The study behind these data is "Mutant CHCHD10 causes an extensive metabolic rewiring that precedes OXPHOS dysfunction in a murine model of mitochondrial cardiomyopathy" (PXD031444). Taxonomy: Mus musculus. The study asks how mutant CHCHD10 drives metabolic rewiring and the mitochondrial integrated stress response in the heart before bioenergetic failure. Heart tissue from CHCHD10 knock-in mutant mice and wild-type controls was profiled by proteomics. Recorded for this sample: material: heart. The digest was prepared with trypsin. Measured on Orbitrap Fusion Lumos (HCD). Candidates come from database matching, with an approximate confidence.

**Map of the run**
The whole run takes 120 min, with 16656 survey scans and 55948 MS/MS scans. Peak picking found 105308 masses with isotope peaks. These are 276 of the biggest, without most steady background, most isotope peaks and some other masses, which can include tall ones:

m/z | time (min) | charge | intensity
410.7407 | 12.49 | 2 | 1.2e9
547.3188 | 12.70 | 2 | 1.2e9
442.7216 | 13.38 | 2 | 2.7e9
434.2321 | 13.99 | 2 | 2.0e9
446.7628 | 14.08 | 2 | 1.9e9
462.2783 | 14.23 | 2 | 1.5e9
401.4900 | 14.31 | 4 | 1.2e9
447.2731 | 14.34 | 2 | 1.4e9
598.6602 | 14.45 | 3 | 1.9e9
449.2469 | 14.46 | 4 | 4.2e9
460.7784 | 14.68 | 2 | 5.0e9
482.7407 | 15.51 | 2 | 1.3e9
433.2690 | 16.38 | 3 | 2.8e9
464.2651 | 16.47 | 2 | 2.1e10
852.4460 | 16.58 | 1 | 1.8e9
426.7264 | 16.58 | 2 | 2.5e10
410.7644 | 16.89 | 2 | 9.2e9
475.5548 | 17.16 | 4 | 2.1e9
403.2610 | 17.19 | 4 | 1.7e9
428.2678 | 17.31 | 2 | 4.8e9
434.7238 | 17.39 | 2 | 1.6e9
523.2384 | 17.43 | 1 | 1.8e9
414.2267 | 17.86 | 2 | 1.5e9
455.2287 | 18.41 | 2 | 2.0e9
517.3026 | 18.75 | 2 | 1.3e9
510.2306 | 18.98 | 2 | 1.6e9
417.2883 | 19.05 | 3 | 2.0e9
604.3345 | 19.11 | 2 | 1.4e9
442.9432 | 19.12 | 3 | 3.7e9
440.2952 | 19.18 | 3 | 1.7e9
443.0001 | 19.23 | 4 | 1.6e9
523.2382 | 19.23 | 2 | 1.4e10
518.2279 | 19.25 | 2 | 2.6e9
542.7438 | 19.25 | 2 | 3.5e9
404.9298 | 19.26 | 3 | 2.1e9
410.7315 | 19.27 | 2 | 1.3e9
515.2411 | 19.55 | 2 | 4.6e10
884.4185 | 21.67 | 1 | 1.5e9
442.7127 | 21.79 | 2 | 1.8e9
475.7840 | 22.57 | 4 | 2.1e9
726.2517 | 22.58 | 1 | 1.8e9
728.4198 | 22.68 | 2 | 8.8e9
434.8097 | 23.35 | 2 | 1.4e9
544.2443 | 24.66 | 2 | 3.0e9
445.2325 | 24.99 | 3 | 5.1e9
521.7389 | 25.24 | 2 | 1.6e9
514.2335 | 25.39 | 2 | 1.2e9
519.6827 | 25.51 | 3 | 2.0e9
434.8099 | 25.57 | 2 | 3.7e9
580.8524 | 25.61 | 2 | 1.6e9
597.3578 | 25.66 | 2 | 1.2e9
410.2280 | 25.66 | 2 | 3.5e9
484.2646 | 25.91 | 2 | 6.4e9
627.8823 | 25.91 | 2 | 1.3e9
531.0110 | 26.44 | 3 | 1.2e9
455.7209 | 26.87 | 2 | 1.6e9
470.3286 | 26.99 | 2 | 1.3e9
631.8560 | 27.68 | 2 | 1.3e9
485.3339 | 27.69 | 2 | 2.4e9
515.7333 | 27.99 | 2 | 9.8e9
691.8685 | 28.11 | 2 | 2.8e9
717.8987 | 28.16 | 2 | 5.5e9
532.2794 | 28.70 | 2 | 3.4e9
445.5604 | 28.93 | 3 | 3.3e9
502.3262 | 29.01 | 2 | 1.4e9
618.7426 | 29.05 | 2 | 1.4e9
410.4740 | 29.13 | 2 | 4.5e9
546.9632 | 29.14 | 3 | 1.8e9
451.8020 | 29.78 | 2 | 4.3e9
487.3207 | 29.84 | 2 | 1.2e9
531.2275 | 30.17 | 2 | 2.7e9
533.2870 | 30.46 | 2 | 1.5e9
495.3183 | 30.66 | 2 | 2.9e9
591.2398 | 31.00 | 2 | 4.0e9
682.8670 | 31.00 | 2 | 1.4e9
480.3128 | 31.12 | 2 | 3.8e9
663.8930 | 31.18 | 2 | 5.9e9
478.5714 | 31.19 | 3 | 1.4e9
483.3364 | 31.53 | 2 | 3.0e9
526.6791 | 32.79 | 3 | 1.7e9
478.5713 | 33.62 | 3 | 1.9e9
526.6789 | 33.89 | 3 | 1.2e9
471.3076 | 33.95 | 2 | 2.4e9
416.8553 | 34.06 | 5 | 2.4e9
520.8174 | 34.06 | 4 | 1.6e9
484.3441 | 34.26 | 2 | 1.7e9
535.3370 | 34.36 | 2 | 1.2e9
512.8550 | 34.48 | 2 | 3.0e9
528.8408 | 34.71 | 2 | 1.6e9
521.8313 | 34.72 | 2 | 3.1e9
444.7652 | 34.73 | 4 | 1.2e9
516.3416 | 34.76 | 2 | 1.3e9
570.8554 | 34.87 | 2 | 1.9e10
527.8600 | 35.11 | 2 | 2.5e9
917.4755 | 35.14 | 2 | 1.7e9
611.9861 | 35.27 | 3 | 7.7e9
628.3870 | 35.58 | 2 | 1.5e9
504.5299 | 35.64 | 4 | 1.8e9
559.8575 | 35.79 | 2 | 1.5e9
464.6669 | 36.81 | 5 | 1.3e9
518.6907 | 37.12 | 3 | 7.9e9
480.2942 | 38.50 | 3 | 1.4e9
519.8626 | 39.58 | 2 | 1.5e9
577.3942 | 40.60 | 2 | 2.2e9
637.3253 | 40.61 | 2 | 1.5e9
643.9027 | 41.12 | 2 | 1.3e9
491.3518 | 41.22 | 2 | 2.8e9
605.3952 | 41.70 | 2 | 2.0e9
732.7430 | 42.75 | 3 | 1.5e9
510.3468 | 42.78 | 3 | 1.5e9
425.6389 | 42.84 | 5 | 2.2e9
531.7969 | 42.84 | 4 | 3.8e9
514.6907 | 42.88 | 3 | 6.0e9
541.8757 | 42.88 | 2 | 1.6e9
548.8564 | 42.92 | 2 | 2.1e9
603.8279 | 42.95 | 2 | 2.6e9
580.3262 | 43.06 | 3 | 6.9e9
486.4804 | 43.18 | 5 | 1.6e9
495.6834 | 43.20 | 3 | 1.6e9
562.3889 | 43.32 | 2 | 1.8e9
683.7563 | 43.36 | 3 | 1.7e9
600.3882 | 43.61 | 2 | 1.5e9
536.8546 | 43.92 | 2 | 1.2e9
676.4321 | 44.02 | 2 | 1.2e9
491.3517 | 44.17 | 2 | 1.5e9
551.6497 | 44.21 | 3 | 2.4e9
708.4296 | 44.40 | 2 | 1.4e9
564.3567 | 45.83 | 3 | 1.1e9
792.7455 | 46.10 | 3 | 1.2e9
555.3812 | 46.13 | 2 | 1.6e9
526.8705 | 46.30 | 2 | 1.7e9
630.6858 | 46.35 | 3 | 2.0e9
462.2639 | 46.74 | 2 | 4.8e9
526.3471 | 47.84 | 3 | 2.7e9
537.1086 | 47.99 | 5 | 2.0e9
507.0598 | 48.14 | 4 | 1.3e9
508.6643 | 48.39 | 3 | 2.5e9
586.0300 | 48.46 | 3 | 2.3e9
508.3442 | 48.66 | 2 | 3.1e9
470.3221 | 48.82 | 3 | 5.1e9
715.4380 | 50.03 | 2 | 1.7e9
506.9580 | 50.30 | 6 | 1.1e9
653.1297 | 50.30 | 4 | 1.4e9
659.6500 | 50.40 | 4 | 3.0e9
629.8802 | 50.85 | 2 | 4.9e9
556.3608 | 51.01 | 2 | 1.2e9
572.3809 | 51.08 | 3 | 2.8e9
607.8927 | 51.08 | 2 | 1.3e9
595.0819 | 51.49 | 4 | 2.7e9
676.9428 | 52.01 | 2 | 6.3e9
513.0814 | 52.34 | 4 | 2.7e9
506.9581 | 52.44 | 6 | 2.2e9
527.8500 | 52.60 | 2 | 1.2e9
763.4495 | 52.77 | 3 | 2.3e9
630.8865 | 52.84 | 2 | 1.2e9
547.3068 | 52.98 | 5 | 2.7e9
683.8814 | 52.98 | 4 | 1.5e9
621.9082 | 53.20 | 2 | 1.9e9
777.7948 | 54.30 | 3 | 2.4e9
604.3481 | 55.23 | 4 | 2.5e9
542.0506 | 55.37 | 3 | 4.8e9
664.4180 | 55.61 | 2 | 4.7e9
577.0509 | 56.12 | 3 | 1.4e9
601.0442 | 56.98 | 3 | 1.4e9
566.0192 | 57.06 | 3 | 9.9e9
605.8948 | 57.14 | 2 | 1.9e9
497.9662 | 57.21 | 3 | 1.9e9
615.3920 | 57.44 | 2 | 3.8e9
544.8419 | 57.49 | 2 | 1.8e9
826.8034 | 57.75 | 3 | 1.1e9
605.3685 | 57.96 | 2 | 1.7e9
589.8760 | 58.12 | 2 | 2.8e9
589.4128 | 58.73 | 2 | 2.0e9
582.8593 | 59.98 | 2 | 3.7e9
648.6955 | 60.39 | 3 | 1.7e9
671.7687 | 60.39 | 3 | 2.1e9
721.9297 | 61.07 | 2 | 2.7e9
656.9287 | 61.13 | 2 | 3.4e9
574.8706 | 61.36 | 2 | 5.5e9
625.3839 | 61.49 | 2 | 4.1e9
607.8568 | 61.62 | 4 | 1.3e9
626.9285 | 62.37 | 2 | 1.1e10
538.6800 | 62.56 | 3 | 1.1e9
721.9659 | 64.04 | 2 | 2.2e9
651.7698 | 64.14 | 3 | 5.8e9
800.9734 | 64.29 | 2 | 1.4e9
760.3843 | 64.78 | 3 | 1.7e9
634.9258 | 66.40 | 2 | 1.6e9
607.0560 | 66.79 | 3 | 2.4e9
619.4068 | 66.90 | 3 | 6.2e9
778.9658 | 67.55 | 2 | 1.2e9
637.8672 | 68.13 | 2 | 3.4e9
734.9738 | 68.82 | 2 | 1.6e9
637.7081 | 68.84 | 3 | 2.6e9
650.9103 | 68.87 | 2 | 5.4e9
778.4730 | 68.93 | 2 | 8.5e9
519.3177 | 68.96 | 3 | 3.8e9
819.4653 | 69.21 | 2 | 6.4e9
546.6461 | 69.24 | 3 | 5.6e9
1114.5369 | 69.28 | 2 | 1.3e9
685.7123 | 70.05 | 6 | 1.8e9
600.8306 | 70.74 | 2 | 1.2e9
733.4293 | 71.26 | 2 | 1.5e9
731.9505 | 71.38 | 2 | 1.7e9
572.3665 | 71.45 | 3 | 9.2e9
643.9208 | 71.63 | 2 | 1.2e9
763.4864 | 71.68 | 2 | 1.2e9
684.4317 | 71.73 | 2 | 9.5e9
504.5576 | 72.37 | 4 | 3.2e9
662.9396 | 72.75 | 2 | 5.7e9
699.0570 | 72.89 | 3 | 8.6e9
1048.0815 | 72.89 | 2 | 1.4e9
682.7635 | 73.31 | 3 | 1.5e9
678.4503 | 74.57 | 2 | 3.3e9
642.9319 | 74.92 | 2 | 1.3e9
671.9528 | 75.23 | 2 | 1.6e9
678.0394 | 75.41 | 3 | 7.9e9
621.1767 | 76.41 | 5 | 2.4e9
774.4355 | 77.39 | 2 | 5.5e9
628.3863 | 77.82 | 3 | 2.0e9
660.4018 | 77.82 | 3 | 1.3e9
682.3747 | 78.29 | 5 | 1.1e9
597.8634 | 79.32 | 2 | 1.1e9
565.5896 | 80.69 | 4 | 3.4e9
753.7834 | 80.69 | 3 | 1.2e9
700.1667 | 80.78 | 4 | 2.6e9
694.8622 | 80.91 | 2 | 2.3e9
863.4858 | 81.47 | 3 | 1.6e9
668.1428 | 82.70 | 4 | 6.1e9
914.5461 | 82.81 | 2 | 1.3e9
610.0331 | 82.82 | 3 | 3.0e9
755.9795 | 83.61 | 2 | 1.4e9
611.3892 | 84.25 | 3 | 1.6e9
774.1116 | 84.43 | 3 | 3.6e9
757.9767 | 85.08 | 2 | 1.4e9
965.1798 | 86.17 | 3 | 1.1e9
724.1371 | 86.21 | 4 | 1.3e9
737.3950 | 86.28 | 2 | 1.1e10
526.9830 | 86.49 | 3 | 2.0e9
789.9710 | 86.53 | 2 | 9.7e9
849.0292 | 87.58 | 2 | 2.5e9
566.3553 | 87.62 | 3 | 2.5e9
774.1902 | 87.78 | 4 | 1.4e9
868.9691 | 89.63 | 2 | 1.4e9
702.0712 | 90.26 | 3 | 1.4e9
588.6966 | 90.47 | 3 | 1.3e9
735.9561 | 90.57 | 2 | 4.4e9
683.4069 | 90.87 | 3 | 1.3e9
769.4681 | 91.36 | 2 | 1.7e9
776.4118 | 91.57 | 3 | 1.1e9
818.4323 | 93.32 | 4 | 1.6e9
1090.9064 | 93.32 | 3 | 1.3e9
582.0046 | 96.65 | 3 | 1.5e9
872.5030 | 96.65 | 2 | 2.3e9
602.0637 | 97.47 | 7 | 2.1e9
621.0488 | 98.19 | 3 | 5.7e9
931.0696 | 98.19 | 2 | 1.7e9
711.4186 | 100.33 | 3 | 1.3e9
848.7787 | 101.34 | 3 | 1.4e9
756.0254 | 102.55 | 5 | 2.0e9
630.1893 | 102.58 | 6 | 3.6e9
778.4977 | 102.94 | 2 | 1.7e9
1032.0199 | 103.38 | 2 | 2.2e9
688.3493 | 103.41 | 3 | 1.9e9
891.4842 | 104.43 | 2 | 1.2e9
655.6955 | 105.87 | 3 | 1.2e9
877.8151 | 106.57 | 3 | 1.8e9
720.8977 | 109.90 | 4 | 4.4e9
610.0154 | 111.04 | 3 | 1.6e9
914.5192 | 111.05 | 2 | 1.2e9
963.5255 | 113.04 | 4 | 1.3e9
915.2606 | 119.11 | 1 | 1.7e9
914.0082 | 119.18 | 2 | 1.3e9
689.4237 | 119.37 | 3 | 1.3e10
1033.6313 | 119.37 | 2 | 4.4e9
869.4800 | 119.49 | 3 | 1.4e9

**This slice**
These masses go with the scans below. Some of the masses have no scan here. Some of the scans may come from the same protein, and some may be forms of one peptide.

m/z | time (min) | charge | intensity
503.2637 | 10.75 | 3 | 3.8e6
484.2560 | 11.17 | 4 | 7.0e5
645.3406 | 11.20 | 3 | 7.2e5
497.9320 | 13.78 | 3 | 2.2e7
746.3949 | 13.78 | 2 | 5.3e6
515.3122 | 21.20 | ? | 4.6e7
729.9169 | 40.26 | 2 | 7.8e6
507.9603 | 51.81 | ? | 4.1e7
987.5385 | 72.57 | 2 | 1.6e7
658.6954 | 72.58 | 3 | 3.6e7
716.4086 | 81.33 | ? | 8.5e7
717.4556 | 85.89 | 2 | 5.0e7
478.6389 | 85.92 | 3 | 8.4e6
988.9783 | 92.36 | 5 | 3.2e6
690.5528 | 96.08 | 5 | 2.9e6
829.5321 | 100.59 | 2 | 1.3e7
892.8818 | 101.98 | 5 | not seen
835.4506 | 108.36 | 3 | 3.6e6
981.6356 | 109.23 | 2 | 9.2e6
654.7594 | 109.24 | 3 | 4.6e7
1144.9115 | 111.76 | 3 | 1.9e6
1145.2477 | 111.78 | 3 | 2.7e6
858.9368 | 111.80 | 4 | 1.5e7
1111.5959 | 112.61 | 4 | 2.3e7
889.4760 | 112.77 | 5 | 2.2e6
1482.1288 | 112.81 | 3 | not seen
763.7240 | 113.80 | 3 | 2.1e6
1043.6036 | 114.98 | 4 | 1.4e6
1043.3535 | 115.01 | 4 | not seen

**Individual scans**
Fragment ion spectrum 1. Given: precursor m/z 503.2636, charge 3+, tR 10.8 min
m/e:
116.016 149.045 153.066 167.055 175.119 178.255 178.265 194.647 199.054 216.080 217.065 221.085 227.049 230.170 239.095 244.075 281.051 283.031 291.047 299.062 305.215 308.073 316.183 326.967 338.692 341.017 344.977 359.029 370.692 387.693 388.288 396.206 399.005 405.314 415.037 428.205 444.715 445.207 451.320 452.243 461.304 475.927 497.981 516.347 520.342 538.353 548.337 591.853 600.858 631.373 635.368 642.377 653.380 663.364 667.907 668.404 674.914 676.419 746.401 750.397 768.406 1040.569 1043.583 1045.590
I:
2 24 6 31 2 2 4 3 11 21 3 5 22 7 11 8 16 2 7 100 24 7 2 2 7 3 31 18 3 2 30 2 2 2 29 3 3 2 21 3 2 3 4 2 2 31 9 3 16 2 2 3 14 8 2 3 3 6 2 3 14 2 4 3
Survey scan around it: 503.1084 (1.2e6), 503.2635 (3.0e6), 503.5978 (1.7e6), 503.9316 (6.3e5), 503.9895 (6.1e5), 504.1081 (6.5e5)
Peptide: C[Carbamidomethyl]M[Oxidation]K[TMTpro]DDSK[TMTpro]
Confidence: very strong, 99%
Assigned peaks:
ion	m/z
y1+	451.320
y2+	538.353
y3+	653.380
y4+	768.406
y5++	600.858
b2+	308.073
b3++	370.692
b4++	428.205
y2-H2O+	520.342
y3-H2O+	635.368
y4-H2O+	750.397
y5-H2O++	591.853
b2-CH4SO+	244.075
intact tag	305.215

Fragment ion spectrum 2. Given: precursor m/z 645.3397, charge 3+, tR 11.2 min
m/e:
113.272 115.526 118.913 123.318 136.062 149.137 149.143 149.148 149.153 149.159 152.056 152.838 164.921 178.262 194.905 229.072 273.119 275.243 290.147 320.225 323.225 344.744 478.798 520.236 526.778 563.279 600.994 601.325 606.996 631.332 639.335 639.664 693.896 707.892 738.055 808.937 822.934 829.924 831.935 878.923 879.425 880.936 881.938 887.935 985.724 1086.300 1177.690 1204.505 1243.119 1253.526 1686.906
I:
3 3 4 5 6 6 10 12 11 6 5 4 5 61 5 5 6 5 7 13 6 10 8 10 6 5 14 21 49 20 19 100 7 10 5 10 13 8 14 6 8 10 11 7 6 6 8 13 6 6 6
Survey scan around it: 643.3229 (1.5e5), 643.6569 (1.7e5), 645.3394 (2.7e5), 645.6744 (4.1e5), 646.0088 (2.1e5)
Peptide: [TMTpro]-LRRPEGASNETERD
Confidence: strong, 90%
Assigned peaks:
ion	m/z
y2+	290.147
y4+	520.236
y11+	1204.505
b5++	478.798
b10++	707.892
b12++	822.934
y2-NH3+	273.119
precursor-H2O+++	639.335
precursor-NH3+++	639.664

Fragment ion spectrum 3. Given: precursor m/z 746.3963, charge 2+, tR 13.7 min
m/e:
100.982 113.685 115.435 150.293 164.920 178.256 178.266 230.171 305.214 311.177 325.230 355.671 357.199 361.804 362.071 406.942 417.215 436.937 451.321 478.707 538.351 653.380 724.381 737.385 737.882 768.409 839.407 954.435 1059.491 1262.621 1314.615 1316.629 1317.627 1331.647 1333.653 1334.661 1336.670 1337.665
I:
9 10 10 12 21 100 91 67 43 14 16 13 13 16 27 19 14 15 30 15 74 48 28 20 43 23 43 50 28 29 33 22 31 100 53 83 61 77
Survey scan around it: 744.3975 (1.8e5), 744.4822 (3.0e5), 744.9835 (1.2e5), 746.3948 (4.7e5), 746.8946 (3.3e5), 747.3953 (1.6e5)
Relative to scan 1, the neutral mass is about 15.99 Da lighter. Recurring here: scan 1's y1+, y2+, y3+ and y4+.
Peptide: C[Carbamidomethyl]MK[TMTpro]DDSK[TMTpro]
Confidence: strong, 95%
Assigned peaks:
ion	m/z
y1+	451.321
y2+	538.351
y3+	653.380
y4+	768.409
b3+	724.381
b4+	839.407
b5+	954.435
precursor-H2O++	737.385
precursor-NH3++	737.882
intact tag	305.214

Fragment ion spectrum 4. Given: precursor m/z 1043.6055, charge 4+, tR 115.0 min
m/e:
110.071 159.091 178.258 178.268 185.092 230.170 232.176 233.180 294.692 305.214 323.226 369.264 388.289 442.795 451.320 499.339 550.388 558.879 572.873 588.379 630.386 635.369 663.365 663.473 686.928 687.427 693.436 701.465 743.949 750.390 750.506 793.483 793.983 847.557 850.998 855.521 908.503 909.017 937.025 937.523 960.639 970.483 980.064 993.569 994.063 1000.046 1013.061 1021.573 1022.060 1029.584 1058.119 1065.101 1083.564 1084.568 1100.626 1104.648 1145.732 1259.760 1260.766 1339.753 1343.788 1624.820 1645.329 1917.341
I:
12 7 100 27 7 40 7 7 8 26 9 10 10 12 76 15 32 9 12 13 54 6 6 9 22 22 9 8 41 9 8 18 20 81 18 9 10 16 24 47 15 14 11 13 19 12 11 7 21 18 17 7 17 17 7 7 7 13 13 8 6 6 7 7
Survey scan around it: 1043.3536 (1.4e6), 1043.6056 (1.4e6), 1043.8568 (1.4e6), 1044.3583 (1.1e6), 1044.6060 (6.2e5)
Peptide: [TMTpro]-K[TMTpro]FLFDLNVDDGLAALGYSK[TMTpro]DDIPSLVK[TMTpro] with an M+1 precursor
Confidence: very strong, 99%
Assigned peaks:
ion	m/z
y1+	451.320
y2+	550.388
y3+	663.473
y4+	750.506
y5+	847.557
y6+	960.639
y10++	855.521
b1++	369.264
b2++	442.795
b3++	499.339
b4++	572.873
b5+	1259.760
b5++	630.386
b6++	686.928
b7++	743.949
b8++	793.483
b9++	850.998
b10++	908.503
b11++	937.025
b12++	993.569
PS internal	185.092
SK[TMTpro]D internal	635.369
K[TMTpro]DD internal	663.365
intact tag	305.214
b6++ 13C	687.427
b8++ 13C	793.983
b11++ 13C	937.523
b12++ 13C	994.063
b5+ 13C	1260.766

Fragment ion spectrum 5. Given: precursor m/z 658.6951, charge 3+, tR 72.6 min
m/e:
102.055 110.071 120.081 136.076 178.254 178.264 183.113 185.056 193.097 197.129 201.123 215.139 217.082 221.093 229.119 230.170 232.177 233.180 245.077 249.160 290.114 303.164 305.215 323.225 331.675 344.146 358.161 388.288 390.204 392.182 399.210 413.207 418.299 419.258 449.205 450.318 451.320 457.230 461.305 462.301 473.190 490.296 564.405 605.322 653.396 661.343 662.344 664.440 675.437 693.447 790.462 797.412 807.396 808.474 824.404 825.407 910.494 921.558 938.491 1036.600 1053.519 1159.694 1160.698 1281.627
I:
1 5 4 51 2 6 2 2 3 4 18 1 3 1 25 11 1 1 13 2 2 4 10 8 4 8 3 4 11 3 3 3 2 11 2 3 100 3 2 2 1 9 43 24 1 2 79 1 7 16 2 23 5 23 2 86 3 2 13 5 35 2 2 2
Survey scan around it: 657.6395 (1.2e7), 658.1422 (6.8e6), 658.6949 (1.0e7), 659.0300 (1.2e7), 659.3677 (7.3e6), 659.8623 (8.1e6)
Peptide: [TMTpro]-NADGYIDLDELK[TMTpro]
Confidence: very strong, 99%
Assigned peaks:
ion	m/z
y1+	451.320
y2+	564.405
y3+	693.447
y4+	808.474
y5+	921.558
b1+	419.258
b2+	490.296
b3+	605.322
b4+	662.344
b5+	825.407
b6+	938.491
b7+	1053.519
b9+	1281.627
y3-H2O+	675.437
y4-H2O+	790.462
b5-H2O+	807.396
a2+	462.301
a5+	797.412
a6+	910.494
GY-CO internal	193.097
ID-CO internal	201.123
DE-CO internal	217.082
GY internal	221.093
ID internal	229.119
DE internal	245.077
DLD internal	344.146
LDE internal	358.161
YID internal	392.182
DGYI internal	449.205
IDLD internal	457.230
DLDE internal	473.190
imm E	102.055
imm Y	136.076
intact tag	305.215

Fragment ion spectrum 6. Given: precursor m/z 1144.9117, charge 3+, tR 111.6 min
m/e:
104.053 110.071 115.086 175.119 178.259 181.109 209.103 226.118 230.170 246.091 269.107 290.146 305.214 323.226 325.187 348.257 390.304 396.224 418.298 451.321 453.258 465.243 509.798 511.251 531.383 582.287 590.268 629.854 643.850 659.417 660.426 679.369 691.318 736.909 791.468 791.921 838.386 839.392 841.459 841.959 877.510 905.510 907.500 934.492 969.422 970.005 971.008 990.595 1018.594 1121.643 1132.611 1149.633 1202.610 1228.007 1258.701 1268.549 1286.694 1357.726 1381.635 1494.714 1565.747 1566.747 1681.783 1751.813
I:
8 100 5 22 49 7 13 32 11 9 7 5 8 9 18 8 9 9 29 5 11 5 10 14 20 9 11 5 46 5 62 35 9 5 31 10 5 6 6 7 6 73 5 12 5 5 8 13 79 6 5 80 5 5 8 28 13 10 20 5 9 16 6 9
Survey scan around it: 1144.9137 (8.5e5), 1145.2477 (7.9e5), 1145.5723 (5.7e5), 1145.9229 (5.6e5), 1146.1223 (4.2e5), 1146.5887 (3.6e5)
Peptide: [TMTpro]-LLEMNLMHAPQVADAILGNQMFTHYDR
Confidence: very strong, 99%
Assigned peaks:
ion	m/z
y1+	175.119
y2+	290.146
y4+	590.268
y5+	691.318
y6+	838.386
y7+	969.422
y10+	1268.549
y11+	1381.635
y12+	1494.714
y13+	1565.747
y15+	1751.813
b1+	418.298
b2+	531.383
b3+	660.426
b4+	791.468
b5+	905.510
b6+	1018.594
b7+	1149.633
b8+	1286.694
b8++	643.850
b9+	1357.726
b9++	679.369
b11++	791.921
b12++	841.459
b14++	934.492
b15++	970.005
b7-NH3+	1132.611
a1+	390.304
a5+	877.510
a6+	990.595
a7+	1121.643
a8+	1258.701
HA-CO internal	181.109
HA internal	209.103
PQ internal	226.118
MN internal	246.091
MH internal	269.107
PQV internal	325.187
APQV internal	396.224
PQVAD internal	511.251
PQVADA internal	582.287
imm M	104.053
imm H	110.071
intact tag	305.214
b12++ 13C	841.959
y13+ 13C	1566.747

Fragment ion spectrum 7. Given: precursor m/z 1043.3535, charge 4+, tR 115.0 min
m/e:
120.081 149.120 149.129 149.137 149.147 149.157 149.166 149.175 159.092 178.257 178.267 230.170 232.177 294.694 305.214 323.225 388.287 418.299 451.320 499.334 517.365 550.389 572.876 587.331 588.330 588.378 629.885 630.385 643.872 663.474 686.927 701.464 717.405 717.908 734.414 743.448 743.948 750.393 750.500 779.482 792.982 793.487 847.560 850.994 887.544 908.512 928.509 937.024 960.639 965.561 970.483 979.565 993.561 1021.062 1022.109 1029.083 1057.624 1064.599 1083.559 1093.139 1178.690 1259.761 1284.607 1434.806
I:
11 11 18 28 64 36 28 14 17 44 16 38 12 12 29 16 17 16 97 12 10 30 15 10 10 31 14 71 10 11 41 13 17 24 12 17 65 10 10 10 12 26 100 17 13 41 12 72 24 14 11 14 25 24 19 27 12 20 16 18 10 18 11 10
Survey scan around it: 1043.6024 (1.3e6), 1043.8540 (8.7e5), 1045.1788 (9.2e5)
Peptide: [TMTpro]-K[TMTpro]FLFDLNVDDGLAALGYSK[TMTpro]DDIPSLVK[TMTpro]
Confidence: very strong, 99%
Assigned peaks:
ion	m/z
y1+	451.320
y2+	550.389
y3+	663.474
y4+	750.500
y5+	847.560
y6+	960.639
y12++	965.561
y13++	1022.109
y14++	1057.624
y15++	1093.139
b3++	499.334
b4++	572.876
b5+	1259.761
b5++	630.385
b6++	686.927
b7++	743.948
b8++	793.487
b9++	850.994
b10++	908.512
b11++	937.024
b12++	993.561
b13++	1029.083
b14++	1064.599
y8-NH3++	587.331
b11-NH3++	928.509
SK[TMTpro]DD internal	750.393
imm F	120.081
intact tag	305.214

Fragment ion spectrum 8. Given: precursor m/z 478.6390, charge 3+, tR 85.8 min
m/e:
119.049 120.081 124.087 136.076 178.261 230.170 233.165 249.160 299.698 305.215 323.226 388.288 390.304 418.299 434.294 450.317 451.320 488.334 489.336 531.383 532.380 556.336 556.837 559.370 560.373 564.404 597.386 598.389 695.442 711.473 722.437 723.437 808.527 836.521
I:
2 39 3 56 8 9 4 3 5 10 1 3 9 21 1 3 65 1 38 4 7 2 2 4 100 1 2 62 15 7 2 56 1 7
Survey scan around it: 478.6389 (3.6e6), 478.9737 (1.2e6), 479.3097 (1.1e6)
Peptide: [TMTpro]-IAAYLFK[TMTpro]
Confidence: very strong, 99%
Assigned peaks:
ion	m/z
y1+	451.320
y2+	598.389
y2++	299.698
y3+	711.473
b1+	418.299
b2+	489.336
b3+	560.373
b4+	723.437
b5+	836.521
y1-NH3+	434.294
a1+	390.304
a3+	532.380
a4+	695.442
a5+	808.527
imm F	120.081
imm Y	136.076
intact tag	305.215

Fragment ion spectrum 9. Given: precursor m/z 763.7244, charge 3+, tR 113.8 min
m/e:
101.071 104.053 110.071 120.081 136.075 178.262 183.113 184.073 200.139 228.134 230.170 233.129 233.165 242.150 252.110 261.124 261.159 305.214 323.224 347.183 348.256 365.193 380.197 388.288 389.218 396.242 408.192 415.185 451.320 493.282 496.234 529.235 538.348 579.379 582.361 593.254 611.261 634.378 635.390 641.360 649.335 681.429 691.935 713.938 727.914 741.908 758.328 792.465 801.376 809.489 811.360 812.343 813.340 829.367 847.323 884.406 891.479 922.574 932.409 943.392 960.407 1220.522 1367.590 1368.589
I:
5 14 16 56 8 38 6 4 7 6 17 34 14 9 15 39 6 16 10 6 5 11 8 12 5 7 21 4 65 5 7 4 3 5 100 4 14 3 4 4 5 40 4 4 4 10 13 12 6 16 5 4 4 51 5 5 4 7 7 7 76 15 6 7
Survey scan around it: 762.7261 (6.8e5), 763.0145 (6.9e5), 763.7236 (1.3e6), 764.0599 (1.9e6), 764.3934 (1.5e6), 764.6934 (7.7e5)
Peptide: HNIMDFAMPYFIQVMK[TMTpro]
Confidence: very strong, 99%
Assigned peaks:
ion	m/z
y1+	451.320
y2+	582.361
y3+	681.429
y4+	809.489
y5+	922.574
b2+	252.110
b3+	365.193
b4+	496.234
b5+	611.261
b6+	758.328
b7+	829.367
b7++	415.185
b8+	960.407
b9++	529.235
b10+	1220.522
b11+	1367.590
y4-NH3+	792.465
b3-H2O+	347.183
b5-H2O+	593.254
b7-H2O+	811.360
b7-NH3+	812.343
a7+	801.376
a8+	932.409
NI-CO internal	200.139
NI internal	228.134
PY-CO internal	233.129
FI-CO internal	233.165
IQ internal	242.150
PY internal	261.124
FI internal	261.159
FIQ internal	389.218
PYF internal	408.192
PYFIQ internal	649.335
imm Q	101.071
imm M	104.053
imm H	110.071
imm F	120.081
imm Y	136.075
intact tag	305.214
b7-NH3+ 13C	813.340
b11+ 13C	1368.589

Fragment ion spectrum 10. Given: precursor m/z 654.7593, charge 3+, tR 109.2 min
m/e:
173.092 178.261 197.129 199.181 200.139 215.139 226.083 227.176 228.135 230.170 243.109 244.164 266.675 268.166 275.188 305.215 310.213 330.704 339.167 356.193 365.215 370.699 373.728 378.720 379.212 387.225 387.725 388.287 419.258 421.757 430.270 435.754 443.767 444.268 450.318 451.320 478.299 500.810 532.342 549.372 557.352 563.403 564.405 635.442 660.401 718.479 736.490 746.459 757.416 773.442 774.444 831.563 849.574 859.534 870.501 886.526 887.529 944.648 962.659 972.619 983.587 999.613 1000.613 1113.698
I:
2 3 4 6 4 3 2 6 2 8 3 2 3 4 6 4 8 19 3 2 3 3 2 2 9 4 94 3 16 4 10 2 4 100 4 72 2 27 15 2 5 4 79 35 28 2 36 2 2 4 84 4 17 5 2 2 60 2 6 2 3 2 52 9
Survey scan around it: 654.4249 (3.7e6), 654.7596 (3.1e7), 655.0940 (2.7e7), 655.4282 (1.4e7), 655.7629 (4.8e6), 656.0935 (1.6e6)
Peptide: [TMTpro]-NLQNLLILTAIK[TMTpro]
Confidence: very strong, 99%
Assigned peaks:
ion	m/z
y1+	451.320
y2+	564.405
y3+	635.442
y4+	736.490
y5+	849.574
y6+	962.659
b1+	419.258
b2+	532.342
b3+	660.401
b4+	774.444
b5+	887.529
b6+	1000.613
b7+	1113.698
y4-H2O+	718.479
y5-H2O+	831.563
y6-H2O+	944.648
b4-NH3+	757.416
b5-NH3+	870.501
b6-NH3+	983.587
a5+	859.534
a6+	972.619
TA internal	173.092
LT-H2O internal	197.129
LL-CO internal	199.181
NL-CO internal	200.139
LT internal	215.139
LL internal	227.176
NL internal	228.135
QN internal	243.109
LQN internal	356.193
intact tag	305.215

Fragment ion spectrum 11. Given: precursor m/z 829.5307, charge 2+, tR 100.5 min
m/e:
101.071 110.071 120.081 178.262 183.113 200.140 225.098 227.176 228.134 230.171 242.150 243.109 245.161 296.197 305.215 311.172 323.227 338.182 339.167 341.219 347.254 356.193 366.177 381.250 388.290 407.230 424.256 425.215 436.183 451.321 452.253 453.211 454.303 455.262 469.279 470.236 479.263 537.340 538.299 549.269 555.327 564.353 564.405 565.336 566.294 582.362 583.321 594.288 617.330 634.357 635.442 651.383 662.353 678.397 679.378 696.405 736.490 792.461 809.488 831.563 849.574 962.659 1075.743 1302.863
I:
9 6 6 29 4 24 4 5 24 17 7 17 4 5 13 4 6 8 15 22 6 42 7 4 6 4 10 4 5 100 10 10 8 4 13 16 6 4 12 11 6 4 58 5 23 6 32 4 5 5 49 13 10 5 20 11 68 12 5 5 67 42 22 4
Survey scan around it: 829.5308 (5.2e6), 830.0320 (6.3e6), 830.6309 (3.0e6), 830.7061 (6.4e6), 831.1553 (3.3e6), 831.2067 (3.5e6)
Relative to scan 10, this peptide measures about 304.21 Da lighter. Recurring here: that scan's y1+, y2+, y3+, y4+, y5+ and y6+. Moved by the same mass: scan 10's b2+ to 228.134, b3+ to 356.193, b4+ to 470.236, b5+ to 583.321, b6+ to 696.405.
Peptide: NLQNLLILTAIK[TMTpro]
Confidence: very strong, 99%
Assigned peaks:
ion	m/z
y1+	451.321
y2+	564.405
y3+	635.442
y4+	736.490
y5+	849.574
y6+	962.659
y7+	1075.743
y9+	1302.863
b2+	228.134
b3+	356.193
b4+	470.236
b5+	583.321
b6+	696.405
b7+	809.488
y5-H2O+	831.563
b3-H2O+	338.182
b3-NH3+	339.167
b4-NH3+	453.211
b5-NH3+	566.294
b6-H2O+	678.397
b6-NH3+	679.378
b7-NH3+	792.461
a2+	200.140
a5+	555.327
LL internal	227.176
LQ internal	242.150
QN internal	243.109
NLL internal	341.219
NLLI internal	454.303
LQNL internal	469.279
imm Q	101.071
intact tag	305.215

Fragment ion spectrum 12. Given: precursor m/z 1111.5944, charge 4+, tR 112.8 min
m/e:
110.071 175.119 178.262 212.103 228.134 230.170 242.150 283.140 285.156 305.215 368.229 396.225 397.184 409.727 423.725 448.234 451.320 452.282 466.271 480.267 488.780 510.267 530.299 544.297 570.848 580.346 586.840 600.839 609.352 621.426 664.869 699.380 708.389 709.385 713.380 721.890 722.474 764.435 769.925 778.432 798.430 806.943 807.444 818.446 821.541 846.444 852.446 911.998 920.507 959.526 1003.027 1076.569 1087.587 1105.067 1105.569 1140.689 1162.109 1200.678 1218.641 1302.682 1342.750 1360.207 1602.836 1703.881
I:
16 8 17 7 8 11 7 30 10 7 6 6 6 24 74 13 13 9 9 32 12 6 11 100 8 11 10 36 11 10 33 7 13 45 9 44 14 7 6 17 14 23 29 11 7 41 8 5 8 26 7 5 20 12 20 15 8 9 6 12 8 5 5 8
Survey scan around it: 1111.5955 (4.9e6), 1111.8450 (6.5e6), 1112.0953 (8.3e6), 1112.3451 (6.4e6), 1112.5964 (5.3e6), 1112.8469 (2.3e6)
Peptide: [TMTpro]-FQEHLQLQNLGINPANIGFSTLTMESDK[TMTpro]FIC[Carbamidomethyl]IR
Confidence: very strong, 99%
Assigned peaks:
ion	m/z
y1+	175.119
y3+	448.234
y5+	708.389
y6+	1140.689
y6++	570.848
y8+	1342.750
y10+	1602.836
y11+	1703.881
y11++	852.446
y14++	1003.027
y15++	1076.569
y16++	1105.067
y18++	1218.641
y20++	1302.682
b1+	452.282
b2+	580.346
b3+	709.385
b4+	846.444
b4++	423.725
b5+	959.526
b5++	480.267
b6+	1087.587
b6++	544.297
b7+	1200.678
b7++	600.839
b8++	664.869
b9++	721.890
b10++	778.432
b11++	806.943
b13++	920.507
b9-NH3++	713.380
b10-NH3++	769.925
b11-NH3++	798.430
b13-NH3++	911.998
a4+	818.446
NP internal	212.103
NL internal	228.134
LQ internal	242.150
NPA internal	283.140
NLG internal	285.156
INPA internal	396.225
NPAN internal	397.184
imm H	110.071
intact tag	305.215
b11++ 13C	807.444
y16++ 13C	1105.569

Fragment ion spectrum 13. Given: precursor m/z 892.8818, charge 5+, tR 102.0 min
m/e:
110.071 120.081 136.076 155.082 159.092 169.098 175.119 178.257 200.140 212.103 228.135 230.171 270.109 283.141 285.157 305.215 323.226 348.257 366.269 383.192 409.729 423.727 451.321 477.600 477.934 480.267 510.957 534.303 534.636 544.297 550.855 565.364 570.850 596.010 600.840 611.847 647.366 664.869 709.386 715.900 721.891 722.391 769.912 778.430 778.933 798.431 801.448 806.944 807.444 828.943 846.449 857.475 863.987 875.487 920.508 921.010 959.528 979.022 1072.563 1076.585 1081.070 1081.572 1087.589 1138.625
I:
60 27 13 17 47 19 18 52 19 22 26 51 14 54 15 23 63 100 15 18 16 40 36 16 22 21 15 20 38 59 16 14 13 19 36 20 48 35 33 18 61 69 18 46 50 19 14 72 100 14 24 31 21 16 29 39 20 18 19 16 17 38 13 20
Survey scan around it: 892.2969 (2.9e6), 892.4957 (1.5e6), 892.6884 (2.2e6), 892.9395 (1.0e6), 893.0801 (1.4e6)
Peptide: [TMTpro]-FQEHLQLQNLGINPANIGFSTLTM[Oxidation]ESDK[TMTpro]FIC[Carbamidomethyl]IR with an M+1 precursor
Confidence: moderate, 75%
Next best: [TMTpro]-FQEHLQLQNLGINP[Oxidation]ANIGFSTLTMESDK[TMTpro]FIC[Carbamidomethyl]IR with an M+1 precursor (very weak, 5%)
These differ only in where the modification sits.
Assigned peaks (top candidate):
ion	m/z
y1+	175.119
y6++	570.850
b3+	709.386
b4+	846.449
b4++	423.727
b5+	959.528
b5++	480.267
b6+	1087.589
b6++	544.297
b7++	600.840
b8++	664.869
b9++	721.891
b10++	778.430
b11++	806.944
b13++	920.508
b11-NH3++	798.431
NPA internal	283.141
NLG internal	285.157
imm H	110.071
imm F	120.081
intact tag	305.215
b9++ 13C	722.391
b10++ 13C	778.933
b11++ 13C	807.444
b13++ 13C	921.010

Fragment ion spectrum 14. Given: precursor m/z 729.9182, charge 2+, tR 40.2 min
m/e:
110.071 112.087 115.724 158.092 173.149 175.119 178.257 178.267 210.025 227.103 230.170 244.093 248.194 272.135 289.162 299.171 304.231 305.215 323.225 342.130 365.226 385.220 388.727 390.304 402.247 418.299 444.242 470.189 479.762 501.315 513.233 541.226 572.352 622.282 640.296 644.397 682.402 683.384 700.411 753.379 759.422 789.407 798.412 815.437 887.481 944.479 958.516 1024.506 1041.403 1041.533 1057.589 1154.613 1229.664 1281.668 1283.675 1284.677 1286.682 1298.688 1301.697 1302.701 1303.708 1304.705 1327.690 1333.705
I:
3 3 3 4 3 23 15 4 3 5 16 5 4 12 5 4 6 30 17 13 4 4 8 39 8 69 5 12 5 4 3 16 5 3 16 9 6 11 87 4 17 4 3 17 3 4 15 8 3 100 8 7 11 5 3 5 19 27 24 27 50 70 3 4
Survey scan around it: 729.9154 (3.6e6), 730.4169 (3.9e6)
Peptide: [TMTpro]-LPEDQAVINR
Confidence: very strong, 99%
Assigned peaks:
ion	m/z
y1+	175.119
y2+	289.162
y3+	402.247
y4+	501.315
y5+	572.352
y6+	700.411
y7+	815.437
y8+	944.479
y9+	1041.533
b1+	418.299
b3+	644.397
b4+	759.422
b5+	887.481
b6+	958.516
b7+	1057.589
y1-NH3+	158.092
y2-NH3+	272.135
y3-NH3+	385.220
y6-NH3+	683.384
y7-NH3+	798.412
y9-NH3+	1024.506
a1+	390.304
PE internal	227.103
DQ internal	244.093
QAV internal	299.171
PED internal	342.130
PEDQ internal	470.189
PEDQA internal	541.226
PEDQAV internal	640.296
imm R-NH3	112.087
intact tag	305.215

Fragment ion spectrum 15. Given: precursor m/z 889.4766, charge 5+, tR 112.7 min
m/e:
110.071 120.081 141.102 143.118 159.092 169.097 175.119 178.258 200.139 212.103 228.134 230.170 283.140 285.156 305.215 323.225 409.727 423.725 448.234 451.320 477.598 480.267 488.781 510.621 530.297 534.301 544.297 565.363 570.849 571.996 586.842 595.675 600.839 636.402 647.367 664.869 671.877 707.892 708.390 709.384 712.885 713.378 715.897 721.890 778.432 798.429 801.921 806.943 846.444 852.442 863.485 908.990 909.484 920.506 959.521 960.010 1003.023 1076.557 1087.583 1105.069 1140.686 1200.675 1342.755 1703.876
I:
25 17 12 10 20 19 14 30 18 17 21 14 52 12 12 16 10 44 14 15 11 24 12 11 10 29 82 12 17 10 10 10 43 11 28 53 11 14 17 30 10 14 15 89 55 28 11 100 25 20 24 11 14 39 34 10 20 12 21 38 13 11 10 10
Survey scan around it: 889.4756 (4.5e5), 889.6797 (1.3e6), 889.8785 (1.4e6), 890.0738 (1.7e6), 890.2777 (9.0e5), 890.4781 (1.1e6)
The same neutral mass as scan 12, at another charge and at about the same time. The peaks in common include scan 12's y6+, y6++, y8+, y11+, y11++, y14++, y15++ and y16++.
Peptide: [TMTpro]-FQEHLQLQNLGINPANIGFSTLTMESDK[TMTpro]FIC[Carbamidomethyl]IR
Confidence: very strong, 99%
Assigned peaks:
ion	m/z
y1+	175.119
y3+	448.234
y5+	708.390
y6+	1140.686
y6++	570.849
y8+	1342.755
y8++	671.877
y10++	801.921
y11+	1703.876
y11++	852.442
y12++	908.990
y14++	1003.023
y15++	1076.557
y16++	1105.069
b3+	709.384
b4+	846.444
b4++	423.725
b5+	959.521
b5++	480.267
b6+	1087.583
b6++	544.297
b7+	1200.675
b7++	600.839
b8++	664.869
b9++	721.890
b10++	778.432
b11++	806.943
b12++	863.485
b13++	920.506
b9-H2O++	712.885
b9-NH3++	713.378
b11-NH3++	798.429
PA-CO internal	141.102
PA internal	169.097
NL-CO internal	200.139
NP internal	212.103
NL internal	228.134
NPA internal	283.140
NLG internal	285.156
imm H	110.071
imm F	120.081
intact tag	305.215
y12++ 13C	909.484

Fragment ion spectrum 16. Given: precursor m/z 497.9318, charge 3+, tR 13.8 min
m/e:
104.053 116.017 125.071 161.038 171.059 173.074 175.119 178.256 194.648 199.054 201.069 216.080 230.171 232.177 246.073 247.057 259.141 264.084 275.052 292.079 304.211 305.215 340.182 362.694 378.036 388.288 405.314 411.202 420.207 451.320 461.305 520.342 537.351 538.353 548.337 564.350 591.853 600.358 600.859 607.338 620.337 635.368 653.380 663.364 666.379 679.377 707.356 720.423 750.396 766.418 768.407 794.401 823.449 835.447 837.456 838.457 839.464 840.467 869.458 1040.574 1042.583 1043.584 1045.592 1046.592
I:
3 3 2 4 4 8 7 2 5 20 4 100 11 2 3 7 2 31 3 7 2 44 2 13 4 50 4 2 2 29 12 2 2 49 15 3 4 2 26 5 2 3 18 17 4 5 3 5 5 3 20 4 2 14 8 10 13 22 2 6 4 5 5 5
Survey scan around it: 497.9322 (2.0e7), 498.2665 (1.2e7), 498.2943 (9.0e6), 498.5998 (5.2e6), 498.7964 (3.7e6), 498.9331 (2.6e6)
Same neutral mass as scan 3, at another charge and at about the same time. Recurring here: that scan's y1+, y2+, y3+ and y4+.
Peptide: C[Carbamidomethyl]MK[TMTpro]DDSK[TMTpro]
Confidence: very strong, 99%
Assigned peaks:
ion	m/z
y1+	451.320
y2+	538.353
y3+	653.380
y4+	768.407
y5++	600.859
y6++	666.379
b2+	292.079
b3++	362.694
b4++	420.207
y2-H2O+	520.342
y3-H2O+	635.368
y4-H2O+	750.396
y5-H2O++	591.853
b3-NH3+	707.356
b4-H2O++	411.202
a2+	264.084
K[TMTpro]DD internal	663.364
MK[TMTpro]D internal	679.377
MK[TMTpro]DD internal	794.401
imm M	104.053
intact tag	305.215

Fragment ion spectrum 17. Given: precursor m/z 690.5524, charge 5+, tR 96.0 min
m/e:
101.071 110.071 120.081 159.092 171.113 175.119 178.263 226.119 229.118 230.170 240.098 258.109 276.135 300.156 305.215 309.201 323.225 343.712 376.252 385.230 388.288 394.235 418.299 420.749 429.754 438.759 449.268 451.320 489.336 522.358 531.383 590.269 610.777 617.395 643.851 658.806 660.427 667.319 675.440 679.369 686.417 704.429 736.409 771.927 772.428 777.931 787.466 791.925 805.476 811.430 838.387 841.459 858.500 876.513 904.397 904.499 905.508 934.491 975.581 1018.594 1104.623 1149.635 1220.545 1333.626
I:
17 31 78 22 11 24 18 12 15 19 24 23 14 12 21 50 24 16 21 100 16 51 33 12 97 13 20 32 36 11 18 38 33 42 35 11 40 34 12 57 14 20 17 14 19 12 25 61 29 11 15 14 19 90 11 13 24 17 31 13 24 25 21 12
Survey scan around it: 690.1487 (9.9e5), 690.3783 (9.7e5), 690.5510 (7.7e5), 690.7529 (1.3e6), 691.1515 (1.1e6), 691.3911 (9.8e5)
Relative to scan 6, the neutral mass is about 16.01 Da heavier. Shared peaks include scan 6's b8++, b9++, b11++, b12++, b14++, y1+, y4+ and y6+.
Peptide: [TMTpro]-LLEMNLMHAPQVADAILGNQM[Oxidation]FTHYDR
Confidence: very strong, 99%
Assigned peaks:
ion	m/z
y1+	175.119
y4+	590.269
y6+	838.387
b1+	418.299
b2+	531.383
b3+	660.427
b5+	905.508
b6+	1018.594
b7+	1149.635
b8++	643.851
b9++	679.369
b11++	791.925
b12++	841.459
b14++	934.491
y10-CH4SO+	1220.545
y11-CH4SO+	1333.626
ADA internal	258.109
DAI internal	300.156
imm Q	101.071
imm H	110.071
imm F	120.081
intact tag	305.215

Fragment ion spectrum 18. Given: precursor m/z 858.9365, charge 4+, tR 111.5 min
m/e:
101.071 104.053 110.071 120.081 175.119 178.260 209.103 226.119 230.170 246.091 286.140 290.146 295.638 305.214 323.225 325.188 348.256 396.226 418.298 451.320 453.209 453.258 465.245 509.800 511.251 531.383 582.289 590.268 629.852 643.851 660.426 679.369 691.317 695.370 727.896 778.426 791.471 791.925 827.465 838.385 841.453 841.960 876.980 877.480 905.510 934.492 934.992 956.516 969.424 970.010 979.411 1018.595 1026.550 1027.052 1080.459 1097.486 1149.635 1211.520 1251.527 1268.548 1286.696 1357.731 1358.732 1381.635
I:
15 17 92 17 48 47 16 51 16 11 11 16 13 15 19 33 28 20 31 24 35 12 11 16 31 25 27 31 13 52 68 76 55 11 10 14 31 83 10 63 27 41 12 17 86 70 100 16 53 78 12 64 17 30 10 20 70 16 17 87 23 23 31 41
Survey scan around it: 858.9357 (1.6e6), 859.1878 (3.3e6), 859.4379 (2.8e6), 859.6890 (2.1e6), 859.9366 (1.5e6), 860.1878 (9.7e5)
The same neutral mass as scan 6, at another charge and at about the same time. Shared peaks include that scan's y1+, y2+, y4+, y5+, y6+, y7+, y10+ and y11+.
Peptide: [TMTpro]-LLEMNLMHAPQVADAILGNQMFTHYDR
Confidence: very strong, 99%
Assigned peaks:
ion	m/z
y1+	175.119
y2+	290.146
y3+	453.209
y4+	590.268
y4++	295.638
y5+	691.317
y6+	838.385
y7+	969.424
y8+	1097.486
y9+	1211.520
y10+	1268.548
y11+	1381.635
b1+	418.298
b2+	531.383
b3+	660.426
b4+	791.471
b5+	905.510
b6+	1018.595
b7+	1149.635
b8+	1286.696
b8++	643.851
b9+	1357.731
b9++	679.369
b10++	727.896
b11++	791.925
b12++	841.453
b13++	876.980
b14++	934.492
b15++	970.010
b16++	1026.550
y8-NH3+	1080.459
y10-NH3+	1251.527
HA internal	209.103
PQ internal	226.119
MN internal	246.091
VAD internal	286.140
PQV internal	325.188
APQV internal	396.226
PQVAD internal	511.251
PQVADA internal	582.289
imm Q	101.071
imm M	104.053
imm H	110.071
imm F	120.081
intact tag	305.214
b12++ 13C	841.960
b13++ 13C	877.480
b14++ 13C	934.992
b16++ 13C	1027.052
b9+ 13C	1358.732

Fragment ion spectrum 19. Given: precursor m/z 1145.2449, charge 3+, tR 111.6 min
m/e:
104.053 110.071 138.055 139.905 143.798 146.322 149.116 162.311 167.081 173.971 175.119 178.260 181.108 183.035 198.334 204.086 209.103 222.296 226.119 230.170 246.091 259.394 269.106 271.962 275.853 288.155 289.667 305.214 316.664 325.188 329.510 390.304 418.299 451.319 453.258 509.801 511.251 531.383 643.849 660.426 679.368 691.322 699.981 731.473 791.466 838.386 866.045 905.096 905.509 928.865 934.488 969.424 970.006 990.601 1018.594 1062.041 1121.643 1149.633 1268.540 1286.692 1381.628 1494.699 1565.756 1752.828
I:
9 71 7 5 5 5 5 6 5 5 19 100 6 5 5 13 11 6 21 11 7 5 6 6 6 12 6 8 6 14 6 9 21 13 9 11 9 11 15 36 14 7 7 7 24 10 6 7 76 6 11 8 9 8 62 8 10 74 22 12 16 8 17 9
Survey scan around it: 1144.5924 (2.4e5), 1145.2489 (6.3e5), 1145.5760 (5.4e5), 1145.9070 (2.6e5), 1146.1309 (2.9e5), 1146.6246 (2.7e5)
Peptide: [TMTpro]-LLEMNLMHAPQVADAILGNQMFTHYDR with an M+1 precursor
Confidence: very strong, 99%
Assigned peaks:
ion	m/z
y1+	175.119
y5+	691.322
y6+	838.386
y7+	969.424
y10+	1268.540
y11+	1381.628
y12+	1494.699
y13+	1565.756
b1+	418.299
b2+	531.383
b3+	660.426
b4+	791.466
b5+	905.509
b6+	1018.594
b7+	1149.633
b8+	1286.692
b8++	643.849
b9++	679.368
b14++	934.488
b15++	970.006
a1+	390.304
a6+	990.601
a7+	1121.643
HA-CO internal	181.108
HA internal	209.103
PQ internal	226.119
MN internal	246.091
MH internal	269.106
PQV internal	325.188
PQVAD internal	511.251
imm M	104.053
imm H	110.071
intact tag	305.214

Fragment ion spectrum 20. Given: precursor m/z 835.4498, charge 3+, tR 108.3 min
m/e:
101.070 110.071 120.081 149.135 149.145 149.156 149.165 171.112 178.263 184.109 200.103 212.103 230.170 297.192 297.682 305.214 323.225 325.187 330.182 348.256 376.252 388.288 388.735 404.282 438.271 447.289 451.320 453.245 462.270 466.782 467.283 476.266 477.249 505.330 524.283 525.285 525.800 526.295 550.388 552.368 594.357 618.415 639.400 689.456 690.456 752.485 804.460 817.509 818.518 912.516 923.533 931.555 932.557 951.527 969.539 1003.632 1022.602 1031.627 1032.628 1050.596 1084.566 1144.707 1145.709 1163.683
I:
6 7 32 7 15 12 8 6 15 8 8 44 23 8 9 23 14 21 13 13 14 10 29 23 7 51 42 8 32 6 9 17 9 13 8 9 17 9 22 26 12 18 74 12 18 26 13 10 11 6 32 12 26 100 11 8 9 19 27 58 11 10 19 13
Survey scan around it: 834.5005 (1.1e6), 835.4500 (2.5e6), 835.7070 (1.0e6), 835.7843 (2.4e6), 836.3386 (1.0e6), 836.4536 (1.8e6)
Peptide: [TMTpro]-AAFD[Dehydrated]IFVLGAEDGC[Carbamidomethyl]ISTK[TMTpro]
Confidence: strong, 90%
Assigned peaks:
ion	m/z
y1+	451.320
y2+	552.368
y3+	639.400
y4+	752.485
y5+	912.516
y6+	969.539
y7+	1084.566
b1+	376.252
b2+	447.289
b3+	594.357
b5+	804.460
b6+	951.527
b7+	1050.596
b8+	1163.683
y6-H2O++	476.266
a1+	348.256
a6+	923.533
a7+	1022.602
LG internal	171.112
imm F	120.081
intact tag	305.214

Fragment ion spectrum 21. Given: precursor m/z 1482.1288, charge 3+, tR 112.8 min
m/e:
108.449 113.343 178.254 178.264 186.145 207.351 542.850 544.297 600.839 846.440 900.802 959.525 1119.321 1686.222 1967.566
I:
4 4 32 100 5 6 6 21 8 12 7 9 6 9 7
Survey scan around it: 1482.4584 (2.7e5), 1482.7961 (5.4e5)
Peptide: [TMTpro]-FQEHLQLQNLGINPANIGFSTLTMESDK[TMTpro]FIC[Carbamidomethyl]IR with an M+1 precursor
Confidence: weak, 55%
Assigned peaks:
ion	m/z
b4+	846.440
b5+	959.525
b6++	544.297
b7++	600.839

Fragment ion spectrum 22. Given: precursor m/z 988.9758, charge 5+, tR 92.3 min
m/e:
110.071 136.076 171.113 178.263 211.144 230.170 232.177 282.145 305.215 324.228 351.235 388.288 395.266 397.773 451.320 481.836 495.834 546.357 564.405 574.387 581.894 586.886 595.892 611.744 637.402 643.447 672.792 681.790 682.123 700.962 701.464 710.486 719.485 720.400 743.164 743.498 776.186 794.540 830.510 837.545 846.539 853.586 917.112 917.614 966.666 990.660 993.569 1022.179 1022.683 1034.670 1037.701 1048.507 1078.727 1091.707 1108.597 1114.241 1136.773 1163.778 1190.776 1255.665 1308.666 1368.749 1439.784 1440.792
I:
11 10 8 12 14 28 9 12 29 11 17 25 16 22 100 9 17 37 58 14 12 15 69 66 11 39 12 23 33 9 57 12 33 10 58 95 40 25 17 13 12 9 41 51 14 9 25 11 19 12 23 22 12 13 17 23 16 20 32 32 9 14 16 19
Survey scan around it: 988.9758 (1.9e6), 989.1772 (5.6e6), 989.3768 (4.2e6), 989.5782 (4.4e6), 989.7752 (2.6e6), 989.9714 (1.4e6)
Peptide: [TMTpro]-GK[TMTpro]PVTVPLK[TMTpro]PLIAVPTTSGTGSETTGVAIFDYEHLK[TMTpro]
Confidence: very strong, 99%
Assigned peaks:
ion	m/z
y1+	451.320
y2+	564.405
y3+	701.464
y3++	351.235
y4+	830.510
y5+	993.569
y6+	1108.597
y7+	1255.665
y8+	1368.749
y9+	1439.784
y9++	720.400
b2+	794.540
b2++	397.773
b4+	990.660
b4++	495.834
b5+	1091.707
b5++	546.357
b6+	1190.776
b6++	595.892
b8++	700.962
b9++	917.112
b9+++	611.744
b11++	1022.179
b11+++	681.790
b12++	1078.727
b12+++	719.485
b13++	1114.241
b13+++	743.164
b14++	1163.778
b14+++	776.186
b6-H2O++	586.886
AV internal	171.113
PL internal	211.144
PLI internal	324.228
PLIA internal	395.266
PLK[TMTpro] internal	643.447
PLK[TMTpro]PL internal	853.586
PLK[TMTpro]PLI internal	966.666
imm H	110.071
imm Y	136.076
intact tag	305.215
b11+++ 13C	682.123
b13+++ 13C	743.498
b9++ 13C	917.614
b11++ 13C	1022.683
y9+ 13C	1440.792

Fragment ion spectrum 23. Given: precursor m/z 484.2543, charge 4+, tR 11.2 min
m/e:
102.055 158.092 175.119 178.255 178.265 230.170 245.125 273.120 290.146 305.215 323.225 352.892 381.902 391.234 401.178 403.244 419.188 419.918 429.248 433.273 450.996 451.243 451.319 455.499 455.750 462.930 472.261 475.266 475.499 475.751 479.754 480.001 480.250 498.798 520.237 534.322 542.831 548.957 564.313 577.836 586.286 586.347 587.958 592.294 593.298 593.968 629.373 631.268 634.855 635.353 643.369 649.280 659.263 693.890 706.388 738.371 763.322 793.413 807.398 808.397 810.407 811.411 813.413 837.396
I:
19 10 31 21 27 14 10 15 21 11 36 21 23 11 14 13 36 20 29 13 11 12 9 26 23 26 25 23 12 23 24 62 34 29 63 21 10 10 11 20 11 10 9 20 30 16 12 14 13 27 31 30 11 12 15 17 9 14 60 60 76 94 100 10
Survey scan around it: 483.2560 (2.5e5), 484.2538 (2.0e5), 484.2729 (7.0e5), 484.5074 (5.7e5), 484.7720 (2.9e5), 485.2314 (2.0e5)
Peptide: [TMTpro]-LRRPEGASNETERD
Confidence: strong, 90%
Assigned peaks:
ion	m/z
y2+	290.146
y3+	419.188
y4+	520.237
y5+	649.280
y6+	763.322
b7++	542.831
b8++	586.347
b8+++	391.234
b9++	643.369
b9+++	429.248
b10+++	472.261
b12+++	548.957
y2-NH3+	273.120
y3-H2O+	401.178
y5-H2O+	631.268
b6-NH3++	498.798
b7-NH3++	534.322
b8-NH3++	577.836
b9-NH3++	634.855
precursor-H2O++++	479.754
precursor-NH3++++	480.001
imm E	102.055
intact tag	305.215
precursor-NH3++++ 13C	480.250

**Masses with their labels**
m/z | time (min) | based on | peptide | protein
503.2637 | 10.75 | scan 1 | C[Carbamidomethyl]M[Oxidation]K[TMTpro]DDSK[TMTpro] | Tnnc1
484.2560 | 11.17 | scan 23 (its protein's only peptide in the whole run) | [TMTpro]-LRRPEGASNETERD | Pex14 (rests on one peptide)
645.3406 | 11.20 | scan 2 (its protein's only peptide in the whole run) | [TMTpro]-LRRPEGASNETERD | Pex14 (rests on one peptide)
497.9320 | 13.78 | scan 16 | C[Carbamidomethyl]MK[TMTpro]DDSK[TMTpro] | Tnnc1
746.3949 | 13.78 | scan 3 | C[Carbamidomethyl]MK[TMTpro]DDSK[TMTpro] | Tnnc1
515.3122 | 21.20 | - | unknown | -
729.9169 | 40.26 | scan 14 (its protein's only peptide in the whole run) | [TMTpro]-LPEDQAVINR | Dhodh (rests on one peptide)
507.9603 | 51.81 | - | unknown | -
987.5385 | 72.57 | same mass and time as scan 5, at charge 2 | [TMTpro]-NADGYIDLDELK[TMTpro] | Tnnc1
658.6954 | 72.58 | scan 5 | [TMTpro]-NADGYIDLDELK[TMTpro] | Tnnc1
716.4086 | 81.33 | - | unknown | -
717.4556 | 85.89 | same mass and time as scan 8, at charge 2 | [TMTpro]-IAAYLFK[TMTpro] | Cltc
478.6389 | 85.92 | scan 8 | [TMTpro]-IAAYLFK[TMTpro] | Cltc
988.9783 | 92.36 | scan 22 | [TMTpro]-GK[TMTpro]PVTVPLK[TMTpro]PLIAVPTTSGTGSETTGVAIFDYEHLK[TMTpro] | Adhfe1
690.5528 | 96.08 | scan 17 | [TMTpro]-LLEMNLMHAPQVADAILGNQM[Oxidation]FTHYDR | Cltc
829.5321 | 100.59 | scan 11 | NLQNLLILTAIK[TMTpro] | Cltc
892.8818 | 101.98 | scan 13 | [TMTpro]-FQEHLQLQNLGINPANIGFSTLTM[Oxidation]ESDK[TMTpro]FIC[Carbamidomethyl]IR with an M+1 precursor (uncertain) | Cltc, if the peptide is right
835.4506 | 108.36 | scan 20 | [TMTpro]-AAFD[Dehydrated]IFVLGAEDGC[Carbamidomethyl]ISTK[TMTpro] | Tnnc1
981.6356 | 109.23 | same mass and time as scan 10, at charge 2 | [TMTpro]-NLQNLLILTAIK[TMTpro] | Cltc
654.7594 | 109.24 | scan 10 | [TMTpro]-NLQNLLILTAIK[TMTpro] | Cltc
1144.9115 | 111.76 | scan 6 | [TMTpro]-LLEMNLMHAPQVADAILGNQMFTHYDR | Cltc
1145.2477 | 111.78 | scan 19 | [TMTpro]-LLEMNLMHAPQVADAILGNQMFTHYDR with an M+1 precursor | Cltc
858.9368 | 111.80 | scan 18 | [TMTpro]-LLEMNLMHAPQVADAILGNQMFTHYDR | Cltc
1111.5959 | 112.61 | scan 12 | [TMTpro]-FQEHLQLQNLGINPANIGFSTLTMESDK[TMTpro]FIC[Carbamidomethyl]IR | Cltc
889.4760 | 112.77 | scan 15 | [TMTpro]-FQEHLQLQNLGINPANIGFSTLTMESDK[TMTpro]FIC[Carbamidomethyl]IR | Cltc
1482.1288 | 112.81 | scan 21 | [TMTpro]-FQEHLQLQNLGINPANIGFSTLTMESDK[TMTpro]FIC[Carbamidomethyl]IR with an M+1 precursor (uncertain) | Cltc, if the peptide is right
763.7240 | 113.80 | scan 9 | HNIMDFAMPYFIQVMK[TMTpro] | Cltc
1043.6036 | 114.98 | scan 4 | [TMTpro]-K[TMTpro]FLFDLNVDDGLAALGYSK[TMTpro]DDIPSLVK[TMTpro] with an M+1 precursor | Adhfe1
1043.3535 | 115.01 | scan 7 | [TMTpro]-K[TMTpro]FLFDLNVDDGLAALGYSK[TMTpro]DDIPSLVK[TMTpro] | Adhfe1

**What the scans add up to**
- Scans 1, 3, 5, 16 and 20: 3 peptides of Troponin C, slow skeletal and cardiac muscles (Tnnc1, P19123). These scans cover residues 22-39, 84-90 and 107-118 of its 161 residues.
- Scans 4, 7 and 22: 2 peptides of Hydroxyacid-oxoacid transhydrogenase, mitochondrial (Adhfe1, Q8R0N6). These scans cover residues 169-204 and 407-433 of its 465 residues.
- Scans 6, 8, 9, 10, 11, 12, 15, 17, 18 and 19: 5 peptides of Clathrin heavy chain 1 (Cltc, Q68FD5). These scans cover residues 9-41, 584-610, 1023-1034, 1510-1516 and 1589-1604 of its 1675 residues. Scans 13 and 21 may belong here too.